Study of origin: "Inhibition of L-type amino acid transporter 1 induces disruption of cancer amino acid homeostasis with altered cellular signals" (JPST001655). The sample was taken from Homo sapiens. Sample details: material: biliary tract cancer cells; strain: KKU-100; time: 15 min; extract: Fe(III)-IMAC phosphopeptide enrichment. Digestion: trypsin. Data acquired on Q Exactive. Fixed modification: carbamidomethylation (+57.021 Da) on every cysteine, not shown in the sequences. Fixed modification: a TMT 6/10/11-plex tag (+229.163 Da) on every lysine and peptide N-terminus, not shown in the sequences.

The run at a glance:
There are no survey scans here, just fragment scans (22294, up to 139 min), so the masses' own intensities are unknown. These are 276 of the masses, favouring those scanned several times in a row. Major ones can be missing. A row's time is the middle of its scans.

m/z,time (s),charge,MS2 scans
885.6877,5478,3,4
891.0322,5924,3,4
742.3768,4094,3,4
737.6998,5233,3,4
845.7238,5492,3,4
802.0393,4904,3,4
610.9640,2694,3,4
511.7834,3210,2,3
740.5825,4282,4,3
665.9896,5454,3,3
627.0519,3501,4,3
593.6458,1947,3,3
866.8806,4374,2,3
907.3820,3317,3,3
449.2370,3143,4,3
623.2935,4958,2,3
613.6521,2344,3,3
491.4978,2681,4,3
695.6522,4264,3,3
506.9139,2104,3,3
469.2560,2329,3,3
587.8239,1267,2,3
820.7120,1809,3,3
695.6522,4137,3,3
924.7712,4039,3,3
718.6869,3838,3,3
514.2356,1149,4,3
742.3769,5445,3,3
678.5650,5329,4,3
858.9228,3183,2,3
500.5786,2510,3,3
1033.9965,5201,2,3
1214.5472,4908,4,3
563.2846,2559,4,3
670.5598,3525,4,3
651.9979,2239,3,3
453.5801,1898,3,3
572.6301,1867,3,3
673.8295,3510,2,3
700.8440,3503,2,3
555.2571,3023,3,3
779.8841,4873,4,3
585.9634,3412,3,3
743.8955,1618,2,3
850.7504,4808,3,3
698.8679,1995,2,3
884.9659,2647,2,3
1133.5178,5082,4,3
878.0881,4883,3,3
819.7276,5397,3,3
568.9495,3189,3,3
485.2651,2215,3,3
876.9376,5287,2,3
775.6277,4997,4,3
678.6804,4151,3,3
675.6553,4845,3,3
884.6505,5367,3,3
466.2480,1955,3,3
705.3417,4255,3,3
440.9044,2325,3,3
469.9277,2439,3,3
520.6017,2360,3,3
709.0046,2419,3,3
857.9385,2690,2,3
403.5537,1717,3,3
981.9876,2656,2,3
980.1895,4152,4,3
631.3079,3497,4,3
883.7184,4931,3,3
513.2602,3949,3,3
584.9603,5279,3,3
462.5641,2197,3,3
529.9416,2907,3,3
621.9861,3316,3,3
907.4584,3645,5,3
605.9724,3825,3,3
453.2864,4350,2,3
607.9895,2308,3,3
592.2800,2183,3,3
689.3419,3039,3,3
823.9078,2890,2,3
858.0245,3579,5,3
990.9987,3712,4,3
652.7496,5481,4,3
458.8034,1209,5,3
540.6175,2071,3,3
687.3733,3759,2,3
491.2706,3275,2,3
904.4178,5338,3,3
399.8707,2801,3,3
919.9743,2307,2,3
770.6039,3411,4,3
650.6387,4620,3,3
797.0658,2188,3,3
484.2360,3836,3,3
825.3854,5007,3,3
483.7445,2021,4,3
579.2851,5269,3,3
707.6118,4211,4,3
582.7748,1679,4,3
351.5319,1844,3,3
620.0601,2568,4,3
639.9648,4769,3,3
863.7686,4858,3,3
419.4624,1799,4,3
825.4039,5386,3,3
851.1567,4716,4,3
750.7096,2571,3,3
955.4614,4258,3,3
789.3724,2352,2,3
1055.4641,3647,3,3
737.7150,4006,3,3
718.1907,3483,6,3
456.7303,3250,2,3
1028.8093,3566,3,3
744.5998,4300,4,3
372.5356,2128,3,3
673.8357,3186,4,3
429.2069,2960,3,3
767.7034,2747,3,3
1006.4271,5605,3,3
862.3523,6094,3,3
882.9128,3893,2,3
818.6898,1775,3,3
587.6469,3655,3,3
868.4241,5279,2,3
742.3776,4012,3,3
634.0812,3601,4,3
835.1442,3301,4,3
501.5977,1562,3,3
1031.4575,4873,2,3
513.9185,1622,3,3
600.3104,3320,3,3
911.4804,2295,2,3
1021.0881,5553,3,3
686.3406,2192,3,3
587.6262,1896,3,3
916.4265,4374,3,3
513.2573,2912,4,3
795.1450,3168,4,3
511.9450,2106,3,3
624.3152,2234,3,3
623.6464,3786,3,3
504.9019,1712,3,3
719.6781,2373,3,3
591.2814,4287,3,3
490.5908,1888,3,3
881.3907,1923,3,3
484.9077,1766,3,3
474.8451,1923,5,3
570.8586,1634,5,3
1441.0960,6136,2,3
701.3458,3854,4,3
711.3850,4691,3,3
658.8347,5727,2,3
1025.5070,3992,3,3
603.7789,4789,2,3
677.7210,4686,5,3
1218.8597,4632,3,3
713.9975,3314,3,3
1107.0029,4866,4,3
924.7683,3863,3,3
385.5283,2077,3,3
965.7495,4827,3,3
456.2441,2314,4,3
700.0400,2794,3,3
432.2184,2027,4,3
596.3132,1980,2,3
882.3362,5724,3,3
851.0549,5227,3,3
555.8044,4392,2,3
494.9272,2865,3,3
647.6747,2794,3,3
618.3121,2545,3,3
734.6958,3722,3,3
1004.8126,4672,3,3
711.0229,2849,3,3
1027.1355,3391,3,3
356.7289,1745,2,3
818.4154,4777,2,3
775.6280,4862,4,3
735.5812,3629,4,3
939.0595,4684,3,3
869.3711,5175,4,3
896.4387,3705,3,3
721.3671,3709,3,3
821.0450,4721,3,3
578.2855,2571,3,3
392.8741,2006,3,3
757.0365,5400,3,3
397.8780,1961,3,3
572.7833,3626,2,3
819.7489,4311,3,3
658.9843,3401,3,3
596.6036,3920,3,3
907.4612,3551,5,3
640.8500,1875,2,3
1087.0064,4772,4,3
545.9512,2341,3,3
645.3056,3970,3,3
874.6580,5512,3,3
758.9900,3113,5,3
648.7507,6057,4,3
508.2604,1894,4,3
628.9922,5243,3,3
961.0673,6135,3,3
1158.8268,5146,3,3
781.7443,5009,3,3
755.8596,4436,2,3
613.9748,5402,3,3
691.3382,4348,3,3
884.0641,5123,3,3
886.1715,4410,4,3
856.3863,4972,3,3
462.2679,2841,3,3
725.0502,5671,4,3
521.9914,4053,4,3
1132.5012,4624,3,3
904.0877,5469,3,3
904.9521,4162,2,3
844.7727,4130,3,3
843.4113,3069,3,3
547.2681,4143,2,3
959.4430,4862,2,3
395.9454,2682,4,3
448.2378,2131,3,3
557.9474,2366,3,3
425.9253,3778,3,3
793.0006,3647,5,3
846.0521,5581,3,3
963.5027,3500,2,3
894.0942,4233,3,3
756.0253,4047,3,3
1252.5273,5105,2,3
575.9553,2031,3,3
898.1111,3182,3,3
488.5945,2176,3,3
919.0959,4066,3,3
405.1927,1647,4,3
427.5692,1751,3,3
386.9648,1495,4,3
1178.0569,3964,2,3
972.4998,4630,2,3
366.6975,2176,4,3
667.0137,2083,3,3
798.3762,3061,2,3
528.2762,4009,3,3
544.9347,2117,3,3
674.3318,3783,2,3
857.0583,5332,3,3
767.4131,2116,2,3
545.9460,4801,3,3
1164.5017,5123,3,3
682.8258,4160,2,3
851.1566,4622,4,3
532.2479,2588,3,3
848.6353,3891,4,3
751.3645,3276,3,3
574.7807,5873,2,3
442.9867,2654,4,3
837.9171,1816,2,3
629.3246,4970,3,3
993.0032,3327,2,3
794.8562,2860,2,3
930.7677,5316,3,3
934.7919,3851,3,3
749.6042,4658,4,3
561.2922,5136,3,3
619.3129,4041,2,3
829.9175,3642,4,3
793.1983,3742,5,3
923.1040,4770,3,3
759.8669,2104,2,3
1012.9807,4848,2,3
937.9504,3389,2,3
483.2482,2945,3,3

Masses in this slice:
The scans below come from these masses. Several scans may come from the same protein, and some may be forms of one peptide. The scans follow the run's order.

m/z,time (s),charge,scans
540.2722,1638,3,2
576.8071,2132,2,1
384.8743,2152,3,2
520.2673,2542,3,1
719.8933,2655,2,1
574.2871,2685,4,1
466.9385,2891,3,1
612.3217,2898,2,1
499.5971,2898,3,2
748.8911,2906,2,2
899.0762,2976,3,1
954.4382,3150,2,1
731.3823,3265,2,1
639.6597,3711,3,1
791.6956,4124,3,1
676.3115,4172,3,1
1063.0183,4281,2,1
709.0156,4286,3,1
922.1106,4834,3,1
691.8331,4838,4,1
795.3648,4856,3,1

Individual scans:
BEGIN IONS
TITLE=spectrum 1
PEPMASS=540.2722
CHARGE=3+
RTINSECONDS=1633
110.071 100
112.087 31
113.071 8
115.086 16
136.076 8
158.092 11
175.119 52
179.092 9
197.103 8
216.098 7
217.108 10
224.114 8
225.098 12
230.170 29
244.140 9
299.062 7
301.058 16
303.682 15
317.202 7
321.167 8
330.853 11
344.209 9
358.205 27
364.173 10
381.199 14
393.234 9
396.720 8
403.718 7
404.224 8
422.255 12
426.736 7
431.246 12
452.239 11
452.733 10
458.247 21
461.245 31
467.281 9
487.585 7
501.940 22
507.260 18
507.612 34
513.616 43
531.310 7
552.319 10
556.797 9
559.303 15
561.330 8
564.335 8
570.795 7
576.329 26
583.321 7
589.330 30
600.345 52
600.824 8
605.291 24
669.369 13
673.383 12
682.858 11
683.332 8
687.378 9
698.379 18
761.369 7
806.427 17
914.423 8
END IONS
Identified fragments:
* 110.071 = immonium H
* 112.087 = immonium R-NH3
* 158.092 = y1-NH3+
* 175.119 = y1+
* 230.170 = whole tag
* 317.202 = b1+
* 358.205 = b5++
* 403.718 = y7-H3PO4++
* 426.736 = b6++
* 431.246 = b3+
* 461.245 = b7-H3PO4++
* 507.612 = prec-H3PO4+++
* 531.310 = a4+
* 559.303 = b4+
* 583.321 = y5-NH3+
* 600.345 = y5+
* 669.369 = y6-H3PO4+
* 698.379 = b5-NH3+
* 806.427 = y7-H3PO4+
Best match: SGGQRHS[Phospho]PLSQR (0.99)
From: TANK-binding kinase 1-binding protein 1 (TBKBP1, A7MCY6)

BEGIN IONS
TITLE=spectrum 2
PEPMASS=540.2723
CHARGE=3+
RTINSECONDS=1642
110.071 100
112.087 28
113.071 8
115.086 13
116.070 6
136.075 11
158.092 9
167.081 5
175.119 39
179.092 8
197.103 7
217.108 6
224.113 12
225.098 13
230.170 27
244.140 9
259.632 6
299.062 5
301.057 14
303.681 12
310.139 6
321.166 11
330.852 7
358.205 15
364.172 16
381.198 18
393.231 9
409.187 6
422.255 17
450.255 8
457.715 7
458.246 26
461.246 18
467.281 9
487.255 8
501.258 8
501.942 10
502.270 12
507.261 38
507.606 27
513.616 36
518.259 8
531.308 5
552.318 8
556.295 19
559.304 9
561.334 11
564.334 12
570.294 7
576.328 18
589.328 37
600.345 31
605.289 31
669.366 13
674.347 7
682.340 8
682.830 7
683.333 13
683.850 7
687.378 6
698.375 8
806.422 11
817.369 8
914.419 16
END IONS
The same precursor as scan 1 and at about the same time. Shared peaks include scan 1's b4+, b5++, y1+ and y5+.
Identified fragments:
* 110.071 = immonium H
* 112.087 = immonium R-NH3
* 158.092 = y1-NH3+
* 175.119 = y1+
* 230.170 = whole tag
* 358.205 = b5++
* 461.246 = b7-H3PO4++
* 507.606 = prec-H3PO4+++
* 531.308 = a4+
* 559.304 = b4+
* 600.345 = y5+
* 669.366 = y6-H3PO4+
* 698.375 = b5-NH3+
* 806.422 = y7-H3PO4+
Best match: SGGQRHS[Phospho]PLSQR (0.90)
From: TANK-binding kinase 1-binding protein 1 (TBKBP1, A7MCY6)

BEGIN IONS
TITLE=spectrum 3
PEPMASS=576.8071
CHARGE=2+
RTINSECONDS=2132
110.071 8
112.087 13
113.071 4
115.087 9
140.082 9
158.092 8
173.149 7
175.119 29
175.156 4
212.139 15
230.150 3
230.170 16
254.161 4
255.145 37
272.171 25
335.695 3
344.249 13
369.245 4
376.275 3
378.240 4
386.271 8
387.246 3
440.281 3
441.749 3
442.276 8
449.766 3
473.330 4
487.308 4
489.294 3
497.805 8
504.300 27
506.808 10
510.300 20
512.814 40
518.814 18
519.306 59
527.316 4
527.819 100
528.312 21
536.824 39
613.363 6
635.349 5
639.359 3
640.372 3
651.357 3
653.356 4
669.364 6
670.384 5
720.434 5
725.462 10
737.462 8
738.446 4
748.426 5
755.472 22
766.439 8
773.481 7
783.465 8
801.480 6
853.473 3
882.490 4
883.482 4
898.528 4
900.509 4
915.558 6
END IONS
Identified fragments:
* 112.087 = immonium R-NH3
* 158.092 = y1-NH3+
* 175.119 = y1+
* 230.170 = whole tag
* 254.161 = y2-H2O+
* 255.145 = y2-NH3+
* 272.171 = y2+
* 335.695 = b5-H3PO4++
* 386.271 = b1+
* 440.281 = b2-NH3+
* 442.276 = y4+
* 527.316 = b3-NH3+
* 527.819 = prec-H3PO4++
* 613.363 = b4-H3PO4+
* 669.364 = y7-H3PO4+
* 670.384 = b5-H3PO4+
* 783.465 = b6-H3PO4+
Best match: RASS[Phospho]GLPR (0.90) or RAS[Phospho]SGLPR (0.10)
From: Stomatin-like protein 2, mitochondrial (STOML2, Q9UJZ1)

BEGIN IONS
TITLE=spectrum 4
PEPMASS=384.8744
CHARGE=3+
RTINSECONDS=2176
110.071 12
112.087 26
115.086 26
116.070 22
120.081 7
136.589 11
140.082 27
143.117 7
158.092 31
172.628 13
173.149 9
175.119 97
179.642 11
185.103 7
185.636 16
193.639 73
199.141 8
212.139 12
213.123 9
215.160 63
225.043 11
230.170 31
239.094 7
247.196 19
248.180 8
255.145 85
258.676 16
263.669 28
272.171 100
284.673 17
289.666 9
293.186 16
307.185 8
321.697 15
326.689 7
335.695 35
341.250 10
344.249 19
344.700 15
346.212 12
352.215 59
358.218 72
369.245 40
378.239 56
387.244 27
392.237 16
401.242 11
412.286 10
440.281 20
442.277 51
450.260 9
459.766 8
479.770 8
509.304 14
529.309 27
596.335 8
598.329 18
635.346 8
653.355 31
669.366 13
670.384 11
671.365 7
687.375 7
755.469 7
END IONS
The same neutral mass as scan 3, at another charge. A modification may sit on another residue here, which would move the fragments between the two sites. The peaks in common include scan 3's y1+, y2+ and y4+.
Identified fragments:
* 112.087 = immonium R-NH3
* 136.589 = y2++
* 158.092 = y1-NH3+
* 175.119 = y1+
* 193.639 = b1++
* 230.170 = whole tag
* 255.145 = y2-NH3+
* 263.669 = b3-H3PO4++
* 272.171 = y2+
* 307.185 = b4-H3PO4++
* 335.695 = b5-H3PO4++
* 352.215 = prec-H3PO4+++
* 392.237 = b6-H3PO4++
* 440.281 = b2-NH3+
* 442.277 = y4+
* 529.309 = y5+
* 598.329 = y6-H3PO4+
* 669.366 = y7-H3PO4+
* 670.384 = b5-H3PO4+
Best match: RAS[Phospho]SGLPR (0.98)
From: Stomatin-like protein 2, mitochondrial (STOML2, Q9UJZ1)

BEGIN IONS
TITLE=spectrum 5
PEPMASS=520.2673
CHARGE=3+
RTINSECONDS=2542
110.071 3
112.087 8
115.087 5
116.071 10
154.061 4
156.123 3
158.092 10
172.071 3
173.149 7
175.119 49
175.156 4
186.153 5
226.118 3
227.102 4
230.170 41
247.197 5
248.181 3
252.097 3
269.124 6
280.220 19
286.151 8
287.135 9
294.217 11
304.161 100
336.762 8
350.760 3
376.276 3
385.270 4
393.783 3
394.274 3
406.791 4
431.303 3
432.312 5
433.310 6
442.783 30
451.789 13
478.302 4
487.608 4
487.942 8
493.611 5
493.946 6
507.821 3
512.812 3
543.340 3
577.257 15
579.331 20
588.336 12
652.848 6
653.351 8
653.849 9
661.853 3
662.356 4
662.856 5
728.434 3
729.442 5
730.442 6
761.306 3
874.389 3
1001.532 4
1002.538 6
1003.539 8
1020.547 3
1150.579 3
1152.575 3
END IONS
Identified fragments:
* 112.087 = immonium R-NH3
* 158.092 = y1-NH3+
* 175.119 = y1+
* 230.170 = whole tag
* 286.151 = y2-H2O+
* 287.135 = y2-NH3+
* 294.217 = b1++
* 304.161 = y2+
* 350.760 = b2++
* 385.270 = b3-H3PO4++
* 442.783 = b4-H3PO4++
* 478.302 = b5-H3PO4++
* 487.608 = prec-H3PO4+++
* 577.257 = y5+
* 579.331 = b7-H3PO4++
* 761.306 = y7-H3PO4+
* 874.389 = y8-H3PO4+
Best match: KLS[Phospho]DASDER (0.99)
From: Protein FAM91A1 (FAM91A1, Q658Y4)

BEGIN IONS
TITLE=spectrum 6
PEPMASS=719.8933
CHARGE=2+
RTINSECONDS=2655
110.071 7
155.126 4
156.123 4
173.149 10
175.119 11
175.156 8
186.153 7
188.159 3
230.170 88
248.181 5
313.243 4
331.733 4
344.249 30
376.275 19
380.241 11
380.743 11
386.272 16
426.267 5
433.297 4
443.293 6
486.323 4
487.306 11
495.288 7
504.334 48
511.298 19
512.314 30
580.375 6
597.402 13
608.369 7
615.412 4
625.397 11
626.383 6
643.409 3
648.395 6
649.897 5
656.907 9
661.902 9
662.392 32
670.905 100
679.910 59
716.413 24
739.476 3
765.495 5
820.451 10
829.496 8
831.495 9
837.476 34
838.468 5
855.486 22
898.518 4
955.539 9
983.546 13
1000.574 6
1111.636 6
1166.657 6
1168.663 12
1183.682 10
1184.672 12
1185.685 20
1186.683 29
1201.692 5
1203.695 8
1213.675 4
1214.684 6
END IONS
Identified fragments:
* 230.170 = whole tag
* 376.275 = y1+
* 386.272 = b1+
* 426.267 = b2-NH3+
* 443.293 = b2+
* 486.323 = y2-H2O+
* 487.306 = y2-NH3+
* 504.334 = y2+
* 512.314 = b3-H3PO4+
* 625.397 = b4-H3PO4+
* 670.905 = prec-H3PO4++
* 716.413 = y4+
* 829.496 = y5+
* 837.476 = b6-H3PO4+
* 898.518 = y6-H3PO4+
* 955.539 = y7-H3PO4+
Best match: RGS[Phospho]LPDQK (0.99)
From: F-box only protein 42 (FBXO42, Q6P3S6)

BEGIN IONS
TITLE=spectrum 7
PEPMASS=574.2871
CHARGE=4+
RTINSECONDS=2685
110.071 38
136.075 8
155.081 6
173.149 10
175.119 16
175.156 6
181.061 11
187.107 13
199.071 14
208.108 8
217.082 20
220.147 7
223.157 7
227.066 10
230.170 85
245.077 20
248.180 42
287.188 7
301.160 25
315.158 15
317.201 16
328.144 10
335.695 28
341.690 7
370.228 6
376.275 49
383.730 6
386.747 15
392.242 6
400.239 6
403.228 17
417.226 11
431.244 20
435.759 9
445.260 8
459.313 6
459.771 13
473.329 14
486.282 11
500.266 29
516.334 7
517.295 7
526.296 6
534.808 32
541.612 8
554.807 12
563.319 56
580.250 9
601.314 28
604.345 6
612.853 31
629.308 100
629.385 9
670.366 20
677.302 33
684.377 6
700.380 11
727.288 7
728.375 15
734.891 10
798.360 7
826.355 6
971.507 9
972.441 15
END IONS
Identified fragments:
* 110.071 = immonium H
* 155.081 = int GP
* 217.082 = int ED-CO
* 227.066 = int ED-H2O
* 230.170 = whole tag
* 245.077 = int ED
* 317.201 = b1+
* 376.275 = y1+
* 383.730 = y4-NH3++
* 392.242 = y4++
* 431.244 = b2+
* 435.759 = y5++
* 486.282 = y6++
* 500.266 = b3-H3PO4+
* 526.296 = y7-NH3++
* 534.808 = y7++
* 554.807 = y8-NH3++
* 563.319 = y8++
* 604.345 = y9-NH3++
* 612.853 = y9++
* 629.308 = b4-H3PO4+
* 670.366 = y10++
* 727.288 = b4+
* 728.375 = b5-H3PO4+
* 734.891 = y11++
* 798.360 = a5+
* 826.355 = b5+
* 972.441 = b7-H3PO4+
Best match: SNS[Phospho]EVEDVGPTSHNRK (0.99)
From: Probable ATP-dependent RNA helicase DDX10 (DDX10, Q13206)

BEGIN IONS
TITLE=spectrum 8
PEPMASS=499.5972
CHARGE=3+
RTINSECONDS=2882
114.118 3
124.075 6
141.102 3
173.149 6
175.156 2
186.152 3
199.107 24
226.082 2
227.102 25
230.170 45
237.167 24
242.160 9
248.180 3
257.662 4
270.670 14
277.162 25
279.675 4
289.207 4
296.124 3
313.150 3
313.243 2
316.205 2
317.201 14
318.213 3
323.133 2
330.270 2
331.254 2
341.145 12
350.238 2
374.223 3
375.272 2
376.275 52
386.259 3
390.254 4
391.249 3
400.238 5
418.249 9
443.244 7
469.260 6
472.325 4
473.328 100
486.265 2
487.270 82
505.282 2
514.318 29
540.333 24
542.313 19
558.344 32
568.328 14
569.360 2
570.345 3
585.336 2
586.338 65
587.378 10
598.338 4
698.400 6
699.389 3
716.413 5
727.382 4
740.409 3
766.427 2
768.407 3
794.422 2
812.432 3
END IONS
Identified fragments:
* 199.107 = int PE-CO
* 227.102 = int PE
* 230.170 = whole tag
* 237.167 = y2++
* 289.207 = a1+
* 317.201 = b1+
* 323.133 = int PEN-H2O
* 341.145 = int PEN
* 376.275 = y1+
* 390.254 = a2+
* 400.238 = b2-H2O+
* 418.249 = b2+
* 473.328 = y2+
* 487.270 = b3-H3PO4+
* 569.360 = y3-H2O+
* 570.345 = y3-NH3+
* 586.338 = b4-H3PO4+
* 698.400 = y4-H2O+
* 699.389 = y4-NH3+
* 716.413 = y4+
* 812.432 = b6-H3PO4+
Best match: STS[Phospho]VPENPK (0.98)
From: Glucocorticoid receptor (NR3C1, P04150)

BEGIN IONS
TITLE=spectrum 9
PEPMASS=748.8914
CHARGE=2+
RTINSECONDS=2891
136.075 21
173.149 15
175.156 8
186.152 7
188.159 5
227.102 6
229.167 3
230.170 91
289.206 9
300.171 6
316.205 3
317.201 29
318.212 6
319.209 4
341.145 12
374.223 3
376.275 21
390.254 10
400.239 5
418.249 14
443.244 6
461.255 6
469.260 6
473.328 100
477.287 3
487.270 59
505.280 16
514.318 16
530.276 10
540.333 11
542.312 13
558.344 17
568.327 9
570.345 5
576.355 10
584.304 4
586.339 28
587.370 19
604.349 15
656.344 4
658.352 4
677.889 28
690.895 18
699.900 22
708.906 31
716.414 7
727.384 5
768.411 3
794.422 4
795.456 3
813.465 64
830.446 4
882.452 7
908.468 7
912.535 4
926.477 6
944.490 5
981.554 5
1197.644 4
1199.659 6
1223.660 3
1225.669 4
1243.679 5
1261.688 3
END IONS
Same neutral mass as scan 8, in a different charge state and at about the same time. Shared peaks include that scan's b1+, b2+, y1+, y2+ and y4+.
Identified fragments:
* 227.102 = int PE
* 230.170 = whole tag
* 289.206 = a1+
* 317.201 = b1+
* 341.145 = int PEN
* 376.275 = y1+
* 390.254 = a2+
* 400.239 = b2-H2O+
* 418.249 = b2+
* 473.328 = y2+
* 487.270 = b3-H3PO4+
* 570.345 = y3-NH3+
* 586.339 = b4-H3PO4+
* 587.370 = y3+
* 699.900 = prec-H3PO4++
* 716.414 = y4+
* 795.456 = y5-H2O+
* 813.465 = y5+
* 912.535 = y6+
* 926.477 = b7-H3PO4+
* 981.554 = y7-H3PO4+
Best match: STS[Phospho]VPENPK (0.99)
From: Glucocorticoid receptor (NR3C1, P04150)

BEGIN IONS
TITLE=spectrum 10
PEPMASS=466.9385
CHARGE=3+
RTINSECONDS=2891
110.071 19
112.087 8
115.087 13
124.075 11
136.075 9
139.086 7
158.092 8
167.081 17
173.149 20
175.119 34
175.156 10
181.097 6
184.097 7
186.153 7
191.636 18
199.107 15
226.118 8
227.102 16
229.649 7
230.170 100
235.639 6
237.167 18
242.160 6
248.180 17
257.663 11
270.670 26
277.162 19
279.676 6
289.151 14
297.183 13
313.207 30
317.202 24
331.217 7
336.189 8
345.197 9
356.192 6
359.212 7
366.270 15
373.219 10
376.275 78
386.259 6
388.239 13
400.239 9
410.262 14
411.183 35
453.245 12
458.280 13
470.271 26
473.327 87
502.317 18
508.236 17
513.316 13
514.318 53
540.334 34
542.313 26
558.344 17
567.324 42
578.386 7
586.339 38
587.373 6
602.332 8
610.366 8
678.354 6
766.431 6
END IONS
Identified fragments:
* 230.170 = whole tag
* 237.167 = y2++
* 317.202 = b1+
* 376.275 = y1+
* 400.239 = b2-H2O+
* 473.327 = y2+
* 558.344 = a4+
* 586.339 = b4+
* 587.373 = y3+
Best match: STS[Dehydrated]VPENPK (0.45) or ST[Dehydrated]SVPENPK (0.40) or another sequence or form (0.15)
From: Glucocorticoid receptor (NR3C1, P04150)

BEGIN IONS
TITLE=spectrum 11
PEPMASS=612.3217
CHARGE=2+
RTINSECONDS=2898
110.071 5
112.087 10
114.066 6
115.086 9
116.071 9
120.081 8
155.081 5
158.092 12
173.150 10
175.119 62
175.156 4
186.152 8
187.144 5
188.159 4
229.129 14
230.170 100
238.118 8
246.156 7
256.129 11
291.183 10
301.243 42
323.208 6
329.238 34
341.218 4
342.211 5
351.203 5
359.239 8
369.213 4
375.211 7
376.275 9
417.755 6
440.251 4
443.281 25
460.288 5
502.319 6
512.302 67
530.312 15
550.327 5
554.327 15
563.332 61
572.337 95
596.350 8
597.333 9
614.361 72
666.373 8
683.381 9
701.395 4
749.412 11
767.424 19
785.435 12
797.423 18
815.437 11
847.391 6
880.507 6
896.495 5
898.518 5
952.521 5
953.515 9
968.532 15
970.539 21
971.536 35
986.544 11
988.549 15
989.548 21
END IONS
Identified fragments:
* 112.087 = immonium R-NH3
* 155.081 = int PG
* 158.092 = y1-NH3+
* 175.119 = y1+
* 229.129 = y2-NH3+
* 230.170 = whole tag
* 238.118 = int PGT-H2O
* 246.156 = y2+
* 256.129 = int PGT
* 301.243 = a1+
* 329.238 = b1+
* 342.211 = y3-NH3+
* 359.239 = y3+
* 369.213 = int PGTL
* 440.251 = int PGTLA
* 443.281 = b2+
* 460.288 = y4+
* 512.302 = b3-H3PO4+
* 563.332 = prec-H3PO4++
* 596.350 = y6-H2O+
* 597.333 = y6-NH3+
* 614.361 = y6+
* 666.373 = b5-H3PO4+
* 683.381 = y7-H3PO4+
* 767.424 = b6-H3PO4+
* 797.423 = y8-H3PO4+
* 847.391 = b6-H2O+
* 880.507 = b7-H3PO4+
Best match: VNS[Phospho]PGTLAR (0.99)
From: Smoothelin (SMTN, P53814)

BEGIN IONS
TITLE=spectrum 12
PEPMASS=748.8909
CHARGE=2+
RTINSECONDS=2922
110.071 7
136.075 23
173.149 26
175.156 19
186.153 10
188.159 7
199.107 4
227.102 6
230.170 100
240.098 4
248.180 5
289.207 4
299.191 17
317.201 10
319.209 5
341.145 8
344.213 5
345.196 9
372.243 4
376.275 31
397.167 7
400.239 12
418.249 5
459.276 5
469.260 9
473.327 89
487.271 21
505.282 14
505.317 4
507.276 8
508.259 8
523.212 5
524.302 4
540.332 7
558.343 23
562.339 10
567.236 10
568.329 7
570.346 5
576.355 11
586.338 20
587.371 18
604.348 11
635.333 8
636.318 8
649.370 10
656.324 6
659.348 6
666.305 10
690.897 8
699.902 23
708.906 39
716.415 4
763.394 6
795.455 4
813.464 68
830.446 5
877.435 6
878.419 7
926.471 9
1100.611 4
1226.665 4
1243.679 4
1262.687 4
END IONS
The same precursor as scan 9. A modification may sit on another residue here, which would move the fragments between the two sites. The peaks in common include scan 9's y1+, y2+, y3+, y4+ and y5+.
Identified fragments:
* 230.170 = whole tag
* 341.145 = int PEN
* 376.275 = y1+
* 397.167 = b1+
* 400.239 = b2-H3PO4+
* 473.327 = y2+
* 487.271 = b3-H3PO4+
* 567.236 = b3-H2O+
* 570.346 = y3-NH3+
* 586.338 = b4-H3PO4+
* 587.371 = y3+
* 666.305 = b4-H2O+
* 699.902 = prec-H3PO4++
* 716.415 = y4+
* 795.455 = y5-H2O+
* 813.464 = y5+
* 926.471 = b7-H3PO4+
* 1100.611 = y8+
Best match: S[Phospho]TSVPENPK (0.90) or STS[Phospho]VPENPK (0.05)
From: Glucocorticoid receptor (NR3C1, P04150)

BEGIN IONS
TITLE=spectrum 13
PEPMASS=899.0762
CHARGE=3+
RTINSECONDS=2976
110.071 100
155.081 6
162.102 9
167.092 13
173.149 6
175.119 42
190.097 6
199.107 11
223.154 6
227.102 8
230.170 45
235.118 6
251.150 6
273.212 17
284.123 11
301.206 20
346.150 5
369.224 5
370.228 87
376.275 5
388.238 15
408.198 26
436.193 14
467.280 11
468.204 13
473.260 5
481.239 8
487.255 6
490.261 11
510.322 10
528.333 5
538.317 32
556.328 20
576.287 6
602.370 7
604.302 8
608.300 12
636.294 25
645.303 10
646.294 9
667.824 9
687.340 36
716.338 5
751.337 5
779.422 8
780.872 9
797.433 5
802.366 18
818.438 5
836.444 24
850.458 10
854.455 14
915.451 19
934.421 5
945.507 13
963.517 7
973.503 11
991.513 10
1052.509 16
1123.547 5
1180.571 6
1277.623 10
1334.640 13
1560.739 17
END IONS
Identified fragments:
* 110.071 = immonium H
* 155.081 = int PG
* 175.119 = y1+
* 199.107 = int PE-CO
* 223.154 = int HL-CO
* 227.102 = int PE
* 230.170 = whole tag
* 235.118 = int HP
* 251.150 = int HL
* 273.212 = a1+
* 284.123 = int PEG
* 301.206 = b1+
* 370.228 = b2-H3PO4+
* 436.193 = int PGSGH
* 467.280 = b3-H3PO4+
* 468.204 = b2+
* 487.255 = b9-H3PO4++
* 490.261 = y4+
* 538.317 = b4-H3PO4+
* 604.302 = y5+
* 608.300 = a4+
* 636.294 = b4+
* 687.340 = y6-CH4SO+
* 751.337 = y6+
* 779.422 = b7-H3PO4+
* 802.366 = y7-CH4SO+
* 836.444 = b8-H3PO4+
* 915.451 = y8-CH4SO+
* 934.421 = b8+
* 973.503 = b9-H3PO4+
* 1052.509 = y9-CH4SO+
* 1123.547 = y10-CH4SO+
* 1180.571 = y11-CH4SO+
* 1277.623 = y12-CH4SO+
* 1334.640 = y13-CH4SO+
* 1560.739 = y15-CH4SO+
Best match: AS[Phospho]PAPGSGHPEGPGAHLDM[Oxidation]NSLDR (0.90)
From: Mitochondrial import receptor subunit TOM70 (TOMM70, O94826)

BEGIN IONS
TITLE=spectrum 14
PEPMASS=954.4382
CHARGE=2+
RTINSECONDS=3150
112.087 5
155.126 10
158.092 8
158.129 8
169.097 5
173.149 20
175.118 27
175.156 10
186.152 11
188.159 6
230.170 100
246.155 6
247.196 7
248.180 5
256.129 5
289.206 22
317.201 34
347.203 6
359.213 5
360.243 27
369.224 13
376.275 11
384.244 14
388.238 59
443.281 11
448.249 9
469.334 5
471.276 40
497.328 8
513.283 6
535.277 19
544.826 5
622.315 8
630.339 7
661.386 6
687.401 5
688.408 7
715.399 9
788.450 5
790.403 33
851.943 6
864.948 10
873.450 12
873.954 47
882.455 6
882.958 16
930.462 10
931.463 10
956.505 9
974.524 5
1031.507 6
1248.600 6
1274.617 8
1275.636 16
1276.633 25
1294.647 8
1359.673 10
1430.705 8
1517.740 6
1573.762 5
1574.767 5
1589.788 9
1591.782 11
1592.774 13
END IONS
Identified fragments:
* 112.087 = immonium R-NH3
* 158.092 = y1-NH3+
* 175.118 = y1+
* 230.170 = whole tag
* 246.155 = y2+
* 256.129 = int PAS
* 289.206 = a1+
* 317.201 = b1+
* 347.203 = y3+
* 360.243 = a2+
* 388.238 = b2+
* 448.249 = y4+
* 471.276 = b3-CH4SO+
* 535.277 = b3+
* 622.315 = y6+
* 715.399 = b5-CH4SO+
* 790.403 = y8+
* 930.462 = y10-H3PO4+
* 931.463 = y10-H3PO4+ isotope
* 1031.507 = y11-H3PO4+
Best match: SAM[Oxidation]PFTAS[Phospho]PASSTTAR (0.90) or SAM[Oxidation]PFT[Phospho]ASPASSTTAR (0.05)
From: PDZ and LIM domain protein 1 (PDLIM1, O00151)

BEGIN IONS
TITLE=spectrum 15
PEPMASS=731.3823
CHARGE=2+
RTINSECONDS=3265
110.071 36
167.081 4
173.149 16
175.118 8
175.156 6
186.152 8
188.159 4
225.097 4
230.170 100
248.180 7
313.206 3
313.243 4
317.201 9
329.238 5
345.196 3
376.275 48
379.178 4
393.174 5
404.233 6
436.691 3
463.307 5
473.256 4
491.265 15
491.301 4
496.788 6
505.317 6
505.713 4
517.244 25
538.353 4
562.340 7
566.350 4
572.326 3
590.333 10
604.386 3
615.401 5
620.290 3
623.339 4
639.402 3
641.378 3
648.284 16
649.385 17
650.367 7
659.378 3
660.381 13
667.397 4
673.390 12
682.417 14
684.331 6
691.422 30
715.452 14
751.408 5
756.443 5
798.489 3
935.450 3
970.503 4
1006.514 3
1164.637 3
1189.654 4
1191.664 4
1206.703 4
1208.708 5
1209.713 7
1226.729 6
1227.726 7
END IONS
Identified fragments:
* 230.170 = whole tag
* 317.201 = b1+
* 376.275 = y1+
* 404.233 = b2+
* 473.256 = b3-H2O+
* 491.265 = b3+
* 491.301 = y2+
* 562.340 = a4+
* 572.326 = b4-H2O+
* 590.333 = b4+
* 604.386 = y3+
* 691.422 = y4+
Best match: SSSVT[Phospho]SIDK (0.95)
From: Syntaxin-binding protein 5 (STXBP5, Q5T5C0)

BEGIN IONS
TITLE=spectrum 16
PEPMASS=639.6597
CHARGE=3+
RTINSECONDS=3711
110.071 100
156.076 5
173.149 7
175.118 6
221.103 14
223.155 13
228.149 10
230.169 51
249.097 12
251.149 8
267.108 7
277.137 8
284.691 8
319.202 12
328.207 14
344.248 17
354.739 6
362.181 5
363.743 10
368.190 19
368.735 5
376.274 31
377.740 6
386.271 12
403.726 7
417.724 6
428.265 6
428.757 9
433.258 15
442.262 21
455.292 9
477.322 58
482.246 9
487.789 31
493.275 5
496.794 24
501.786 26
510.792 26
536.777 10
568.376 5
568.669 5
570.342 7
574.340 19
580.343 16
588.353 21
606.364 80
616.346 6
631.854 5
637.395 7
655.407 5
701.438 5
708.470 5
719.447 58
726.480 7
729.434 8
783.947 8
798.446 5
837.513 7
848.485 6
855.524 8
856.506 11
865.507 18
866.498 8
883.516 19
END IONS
Identified fragments:
* 110.071 = immonium H
* 223.155 = int HL-CO
* 228.149 = b2-H3PO4++
* 230.169 = whole tag
* 249.097 = int EH-H2O
* 251.149 = int HL
* 267.108 = int EH
* 277.137 = b2++
* 284.691 = b3-H3PO4++
* 368.190 = b4-H3PO4++
* 376.274 = y1+
* 386.271 = b1+
* 417.724 = b5-H3PO4++
* 428.757 = y5++
* 455.292 = b2-H3PO4+
* 477.322 = y2+
* 482.246 = b6-H3PO4++
* 493.275 = y6++
* 568.376 = b3-H3PO4+
* 588.353 = y3-H2O+
* 606.364 = y3+
* 701.438 = y4-H2O+
* 719.447 = y4+
* 856.506 = y5+
Best match: RS[Phospho]LS[Phospho]VEHLETK (0.98)
From: Tyrosine-protein phosphatase non-receptor type 3 (PTPN3, P26045)

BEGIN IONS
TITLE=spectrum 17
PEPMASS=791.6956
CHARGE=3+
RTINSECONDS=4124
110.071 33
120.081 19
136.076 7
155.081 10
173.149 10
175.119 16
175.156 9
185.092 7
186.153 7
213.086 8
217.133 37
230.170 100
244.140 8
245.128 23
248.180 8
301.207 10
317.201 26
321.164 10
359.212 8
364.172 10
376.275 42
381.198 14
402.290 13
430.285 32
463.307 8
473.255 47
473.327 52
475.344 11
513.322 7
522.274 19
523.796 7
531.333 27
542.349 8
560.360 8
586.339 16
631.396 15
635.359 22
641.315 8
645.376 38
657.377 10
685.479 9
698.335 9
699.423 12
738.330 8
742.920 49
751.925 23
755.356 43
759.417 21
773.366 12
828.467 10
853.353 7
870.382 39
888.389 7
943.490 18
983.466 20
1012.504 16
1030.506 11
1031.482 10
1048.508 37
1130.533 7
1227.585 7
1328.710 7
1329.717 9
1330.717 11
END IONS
Identified fragments:
* 110.071 = immonium H
* 120.081 = immonium F
* 136.076 = immonium Y
* 175.119 = y1+
* 230.170 = whole tag
* 244.140 = y2-H3PO4+
* 317.201 = b1+
* 321.164 = y5-H3PO4++
* 381.198 = y3-H3PO4+
* 402.290 = a2+
* 430.285 = b2+
* 513.322 = b3-H2O+
* 531.333 = b3+
* 641.315 = y5-H3PO4+
* 645.376 = b4+
* 698.335 = y6-H3PO4+
* 755.356 = y7-H3PO4+
* 759.417 = b5+
* 1030.506 = b8-H2O+
* 1031.482 = b8-NH3+
* 1048.508 = b8+
Best match: SITNNSSDPFLNGGPYHS[Phospho]R as its M+1 isotope (0.85) or another sequence or form (0.15)
From: WW domain-containing transcription regulator protein 1 (WWTR1, Q9GZV5)

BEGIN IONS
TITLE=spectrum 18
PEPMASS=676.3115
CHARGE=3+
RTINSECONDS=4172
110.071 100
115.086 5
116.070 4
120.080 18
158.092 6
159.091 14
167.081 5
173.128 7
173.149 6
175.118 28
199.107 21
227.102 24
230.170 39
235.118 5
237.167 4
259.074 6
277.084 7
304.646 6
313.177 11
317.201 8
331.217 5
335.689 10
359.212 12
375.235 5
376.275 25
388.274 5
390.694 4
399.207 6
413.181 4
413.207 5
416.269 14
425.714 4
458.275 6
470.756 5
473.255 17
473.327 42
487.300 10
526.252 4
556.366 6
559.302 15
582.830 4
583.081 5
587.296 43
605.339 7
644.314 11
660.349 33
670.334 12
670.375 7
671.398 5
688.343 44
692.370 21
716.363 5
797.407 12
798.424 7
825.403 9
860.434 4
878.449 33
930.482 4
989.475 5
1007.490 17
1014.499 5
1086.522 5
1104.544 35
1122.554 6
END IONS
Identified fragments:
* 110.071 = immonium H
* 120.080 = immonium F
* 158.092 = y1-NH3+
* 159.091 = immonium W
* 175.118 = y1+
* 199.107 = int PE-CO
* 227.102 = int PE
* 230.170 = whole tag
* 235.118 = int HP
* 331.217 = a1+
* 359.212 = b1+
* 375.235 = y3+
* 413.181 = int PEW
* 413.207 = b5++
* 458.275 = y4-H3PO4+
* 473.255 = b2+
* 526.252 = b7++
* 559.302 = a3+
* 587.296 = b3+
* 605.339 = y5-H3PO4+
* 660.349 = a4+
* 670.334 = b4-H2O+
* 688.343 = b4+
* 692.370 = y6-H3PO4+
* 797.407 = a5+
* 825.403 = b5+
* 878.449 = y7-H3PO4+
* 1007.490 = y8-H3PO4+
* 1104.544 = y9-H3PO4+
Best match: ENNTHPEWSFT[Phospho]TVR (0.85) or ENNTHPEWS[Phospho]FTTVR (0.05) or ENNTHPEWSFTT[Phospho]VR (0.05)
From: Serine/threonine-protein kinase 26 (STK26, Q9P289)

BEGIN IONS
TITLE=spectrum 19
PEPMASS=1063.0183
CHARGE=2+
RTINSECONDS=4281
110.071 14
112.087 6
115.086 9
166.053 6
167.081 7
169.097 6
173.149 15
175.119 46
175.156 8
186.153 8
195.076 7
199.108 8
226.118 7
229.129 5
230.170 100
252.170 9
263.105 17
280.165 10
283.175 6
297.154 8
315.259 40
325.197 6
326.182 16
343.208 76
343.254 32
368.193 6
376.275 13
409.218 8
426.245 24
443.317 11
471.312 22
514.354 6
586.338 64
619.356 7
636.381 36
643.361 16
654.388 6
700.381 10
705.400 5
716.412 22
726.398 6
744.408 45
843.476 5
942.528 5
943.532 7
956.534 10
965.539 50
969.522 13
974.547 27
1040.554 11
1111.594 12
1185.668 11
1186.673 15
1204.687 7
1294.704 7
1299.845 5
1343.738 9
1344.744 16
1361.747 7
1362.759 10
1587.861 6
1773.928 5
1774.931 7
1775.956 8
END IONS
Identified fragments:
* 112.087 = immonium R-NH3
* 169.097 = int PA
* 175.119 = y1+
* 199.108 = int TP
* 226.118 = int PQ
* 229.129 = y2-NH3+
* 230.170 = whole tag
* 297.154 = int PQA
* 315.259 = a1+
* 325.197 = y3-H2O+
* 326.182 = y3-NH3+
* 343.208 = y3+
* 343.254 = b1+
* 368.193 = int PQAA
* 426.245 = y4-H3PO4+
* 443.317 = a2+
* 471.312 = b2+
* 586.338 = b3+
* 636.381 = y6-H3PO4+
* 643.361 = b4+
* 716.412 = a5+
* 726.398 = b5-H2O+
* 744.408 = b5+
* 969.522 = b7+
* 1040.554 = b8+
* 1111.594 = b9+
Best match: LQDGTPQAALS[Phospho]PLT[Phospho]PAR (0.99)
From: Smoothelin (SMTN, P53814)

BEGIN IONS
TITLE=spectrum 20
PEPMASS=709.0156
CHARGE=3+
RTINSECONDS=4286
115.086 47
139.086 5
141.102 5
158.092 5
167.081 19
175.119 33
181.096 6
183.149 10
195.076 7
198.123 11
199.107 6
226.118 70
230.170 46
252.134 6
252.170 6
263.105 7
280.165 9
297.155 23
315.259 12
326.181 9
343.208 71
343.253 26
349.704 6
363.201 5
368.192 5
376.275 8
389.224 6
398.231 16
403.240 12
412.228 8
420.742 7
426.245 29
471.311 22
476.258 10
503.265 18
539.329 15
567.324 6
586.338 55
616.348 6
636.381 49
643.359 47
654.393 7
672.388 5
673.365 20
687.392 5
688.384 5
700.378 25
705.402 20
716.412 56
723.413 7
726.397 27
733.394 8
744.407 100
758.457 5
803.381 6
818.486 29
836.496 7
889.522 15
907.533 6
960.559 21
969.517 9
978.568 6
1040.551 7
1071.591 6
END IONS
Same neutral mass as scan 19, in a different charge state and at about the same time. A modification may sit on another residue here, which would move the fragments between the two sites. The peaks in common include that scan's b1+, b2+, b3+, b4+, y1+ and y3+.
Identified fragments:
* 158.092 = y1-NH3+
* 175.119 = y1+
* 230.170 = whole tag
* 297.155 = int PQA
* 315.259 = a1+
* 326.181 = y3-NH3+
* 343.208 = y3+
* 343.253 = b1+
* 368.192 = int PQAA
* 426.245 = y4-H3PO4+
* 471.311 = b2+
* 539.329 = y5-H3PO4+
* 586.338 = b3+
* 636.381 = y6-H3PO4+
* 643.359 = b4+
* 723.413 = y7-H3PO4+
* 726.397 = b5-H3PO4+
* 803.381 = y7-H2O+
* 836.496 = y8-H3PO4+
* 907.533 = y9-H3PO4+
* 978.568 = y10-H3PO4+
Best match: LQDGT[Phospho]PQAALSPLT[Phospho]PAR (0.85) or LQDGTPQAALS[Phospho]PLT[Phospho]PAR (0.15)
From: Smoothelin (SMTN, P53814)

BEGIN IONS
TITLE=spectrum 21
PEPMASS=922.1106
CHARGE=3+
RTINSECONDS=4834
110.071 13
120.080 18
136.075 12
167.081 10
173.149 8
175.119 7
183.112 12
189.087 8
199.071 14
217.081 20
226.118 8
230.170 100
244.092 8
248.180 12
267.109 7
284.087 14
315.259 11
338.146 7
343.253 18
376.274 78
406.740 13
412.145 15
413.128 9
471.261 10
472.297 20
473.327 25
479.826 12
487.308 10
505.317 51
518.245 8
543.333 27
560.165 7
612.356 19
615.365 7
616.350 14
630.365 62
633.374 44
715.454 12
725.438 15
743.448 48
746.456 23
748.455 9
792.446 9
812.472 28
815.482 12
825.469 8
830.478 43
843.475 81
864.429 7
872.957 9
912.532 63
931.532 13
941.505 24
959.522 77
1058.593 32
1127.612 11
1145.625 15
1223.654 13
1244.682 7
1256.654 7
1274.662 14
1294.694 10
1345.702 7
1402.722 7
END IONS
Identified fragments:
* 189.087 = int SE-CO
* 199.071 = int SE-H2O
* 217.081 = int SE
* 230.170 = whole tag
* 315.259 = a1+
* 343.253 = b1+
* 376.274 = y1+
* 472.297 = b2+
* 487.308 = y2-H2O+
* 505.317 = y2+
* 543.333 = b3+
* 612.356 = b4-H2O+
* 615.365 = y3-H2O+
* 616.350 = y3-NH3+
* 630.365 = b4+
* 633.374 = y3+
* 715.454 = a5+
* 725.438 = b5-H2O+
* 743.448 = b5+
* 746.456 = y4+
* 812.472 = b6-H2O+
* 815.482 = y5-H3PO4+
* 830.478 = b6+
* 912.532 = y6-H3PO4+
* 931.532 = a7+
* 941.505 = b7-H2O+
* 959.522 = b7+
* 1058.593 = b8+
* 1127.612 = b9-H2O+
* 1145.625 = b9+
* 1256.654 = b10-H2O+
* 1274.662 = b10+
* 1345.702 = b11+
* 1402.722 = b12+
Best match: IEASLSEVSEAGAS[Phospho]NPS[Phospho]LQEK (0.99)
From: Microtubule-actin cross-linking factor 1, isoforms 6/7 (MACF1, O94854)

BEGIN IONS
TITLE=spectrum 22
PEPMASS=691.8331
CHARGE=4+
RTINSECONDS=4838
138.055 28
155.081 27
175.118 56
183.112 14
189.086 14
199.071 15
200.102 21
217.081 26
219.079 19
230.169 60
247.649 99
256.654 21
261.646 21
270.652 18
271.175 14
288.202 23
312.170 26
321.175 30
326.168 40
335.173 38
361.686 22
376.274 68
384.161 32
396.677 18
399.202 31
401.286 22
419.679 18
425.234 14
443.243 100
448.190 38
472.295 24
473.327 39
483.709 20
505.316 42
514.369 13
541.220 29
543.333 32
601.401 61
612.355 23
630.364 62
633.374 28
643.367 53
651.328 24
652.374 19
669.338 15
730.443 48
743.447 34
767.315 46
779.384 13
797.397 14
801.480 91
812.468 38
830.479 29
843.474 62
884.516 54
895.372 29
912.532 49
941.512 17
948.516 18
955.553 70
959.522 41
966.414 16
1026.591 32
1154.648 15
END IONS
The same neutral mass as scan 21, in a different charge state and at about the same time. A modification may sit on another residue here, which would move the fragments between the two sites. The peaks in common include that scan's b3+, b4+, b5+, b6+, b7+, y1+, y2+ and y3+.
Identified fragments:
* 200.102 = int AGA
* 230.169 = whole tag
* 376.274 = y1+
* 472.295 = b2+
* 505.316 = y2+
* 543.333 = b3+
* 612.355 = b4-H2O+
* 630.364 = b4+
* 633.374 = y3+
* 743.447 = b5+
* 812.468 = b6-H2O+
* 830.479 = b6+
* 912.532 = y6-H3PO4+
* 941.512 = b7-H2O+
* 959.522 = b7+
Best match: IEASLSEVS[Phospho]EAGASNPS[Phospho]LQEK (0.55) or IEASLSEVSEAGAS[Phospho]NPS[Phospho]LQEK (0.40)
From: Microtubule-actin cross-linking factor 1, isoforms 6/7 (MACF1, O94854)

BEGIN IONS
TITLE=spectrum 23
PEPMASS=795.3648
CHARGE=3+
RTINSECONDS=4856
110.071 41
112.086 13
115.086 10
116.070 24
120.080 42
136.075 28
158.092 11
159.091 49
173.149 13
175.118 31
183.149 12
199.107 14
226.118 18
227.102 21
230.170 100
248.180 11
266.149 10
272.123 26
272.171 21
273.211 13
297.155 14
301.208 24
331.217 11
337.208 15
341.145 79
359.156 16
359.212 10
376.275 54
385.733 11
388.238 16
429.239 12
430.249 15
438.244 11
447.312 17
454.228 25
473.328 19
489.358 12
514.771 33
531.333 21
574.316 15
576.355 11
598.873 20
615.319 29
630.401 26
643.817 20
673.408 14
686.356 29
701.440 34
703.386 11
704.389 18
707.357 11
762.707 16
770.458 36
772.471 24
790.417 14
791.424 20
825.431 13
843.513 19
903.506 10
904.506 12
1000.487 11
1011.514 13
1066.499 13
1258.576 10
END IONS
Identified fragments:
* 112.086 = immonium R-NH3
* 158.092 = y1-NH3+
* 159.091 = immonium W
* 175.118 = y1+
* 230.170 = whole tag
* 273.211 = a1+
* 297.155 = int APQ
* 301.208 = b1+
* 388.238 = b2+
* 514.771 = y9++
* 574.316 = b3+
* 615.319 = y6+
* 643.817 = y11++
* 686.356 = y7+
* 762.707 = prec-H3PO4+++
* 825.431 = y8-NH3+
* 1000.487 = b7-H3PO4+
* 1011.514 = y9-NH3+
* 1258.576 = b9-H3PO4+
Best match: ASWES[Phospho]LDEEWRAPQAGSR (0.90)
From: Cdc42 effector protein 1 (CDC42EP1, Q00587)

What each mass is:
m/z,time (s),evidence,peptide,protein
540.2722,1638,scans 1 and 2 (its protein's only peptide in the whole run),SGGQRHS[Phospho]PLSQR,TBKBP1 (rests on one peptide)
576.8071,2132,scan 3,RASS[Phospho]GLPR (site uncertain),STOML2
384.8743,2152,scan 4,RAS[Phospho]SGLPR,STOML2
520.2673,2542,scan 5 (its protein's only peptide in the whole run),KLS[Phospho]DASDER,FAM91A1 (rests on one peptide)
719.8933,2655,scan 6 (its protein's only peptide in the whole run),RGS[Phospho]LPDQK,FBXO42 (rests on one peptide)
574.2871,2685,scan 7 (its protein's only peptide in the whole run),SNS[Phospho]EVEDVGPTSHNRK,DDX10 (rests on one peptide)
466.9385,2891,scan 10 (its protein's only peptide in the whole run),STS[Dehydrated]VPENPK (site uncertain),NR3C1 (rests on one peptide)
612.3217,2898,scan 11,VNS[Phospho]PGTLAR,SMTN
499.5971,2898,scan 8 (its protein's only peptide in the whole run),STS[Phospho]VPENPK,NR3C1 (rests on one peptide)
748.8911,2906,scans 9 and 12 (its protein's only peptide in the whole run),STS[Phospho]VPENPK,NR3C1 (rests on one peptide)
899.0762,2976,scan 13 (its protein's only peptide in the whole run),AS[Phospho]PAPGSGHPEGPGAHLDM[Oxidation]NSLDR,TOMM70 (rests on one peptide)
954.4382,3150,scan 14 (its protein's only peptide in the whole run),SAM[Oxidation]PFTAS[Phospho]PASSTTAR (site uncertain),PDLIM1 (rests on one peptide)
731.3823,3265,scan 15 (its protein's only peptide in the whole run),SSSVT[Phospho]SIDK,STXBP5 (rests on one peptide)
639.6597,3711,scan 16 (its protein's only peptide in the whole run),RS[Phospho]LS[Phospho]VEHLETK,PTPN3 (rests on one peptide)
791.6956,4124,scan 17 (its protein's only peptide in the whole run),SITNNSSDPFLNGGPYHS[Phospho]R as its M+1 isotope,WWTR1 (rests on one peptide)
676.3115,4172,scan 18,ENNTHPEWSFT[Phospho]TVR (site uncertain),STK26
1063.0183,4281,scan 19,LQDGTPQAALS[Phospho]PLT[Phospho]PAR,SMTN
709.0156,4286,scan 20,LQDGT[Phospho]PQAALSPLT[Phospho]PAR (site uncertain),SMTN
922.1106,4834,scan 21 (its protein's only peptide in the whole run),IEASLSEVSEAGAS[Phospho]NPS[Phospho]LQEK,MACF1 (rests on one peptide)
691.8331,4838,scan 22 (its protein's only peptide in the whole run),IEASLSEVS[Phospho]EAGASNPS[Phospho]LQEK (site uncertain),MACF1 (rests on one peptide)
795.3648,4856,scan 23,ASWES[Phospho]LDEEWRAPQAGSR,CDC42EP1

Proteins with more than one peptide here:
- Scans 11, 19 and 20: 2 peptides of Smoothelin (SMTN, P53814). These scans cover residues 347-363 and 512-520 of its 917 residues.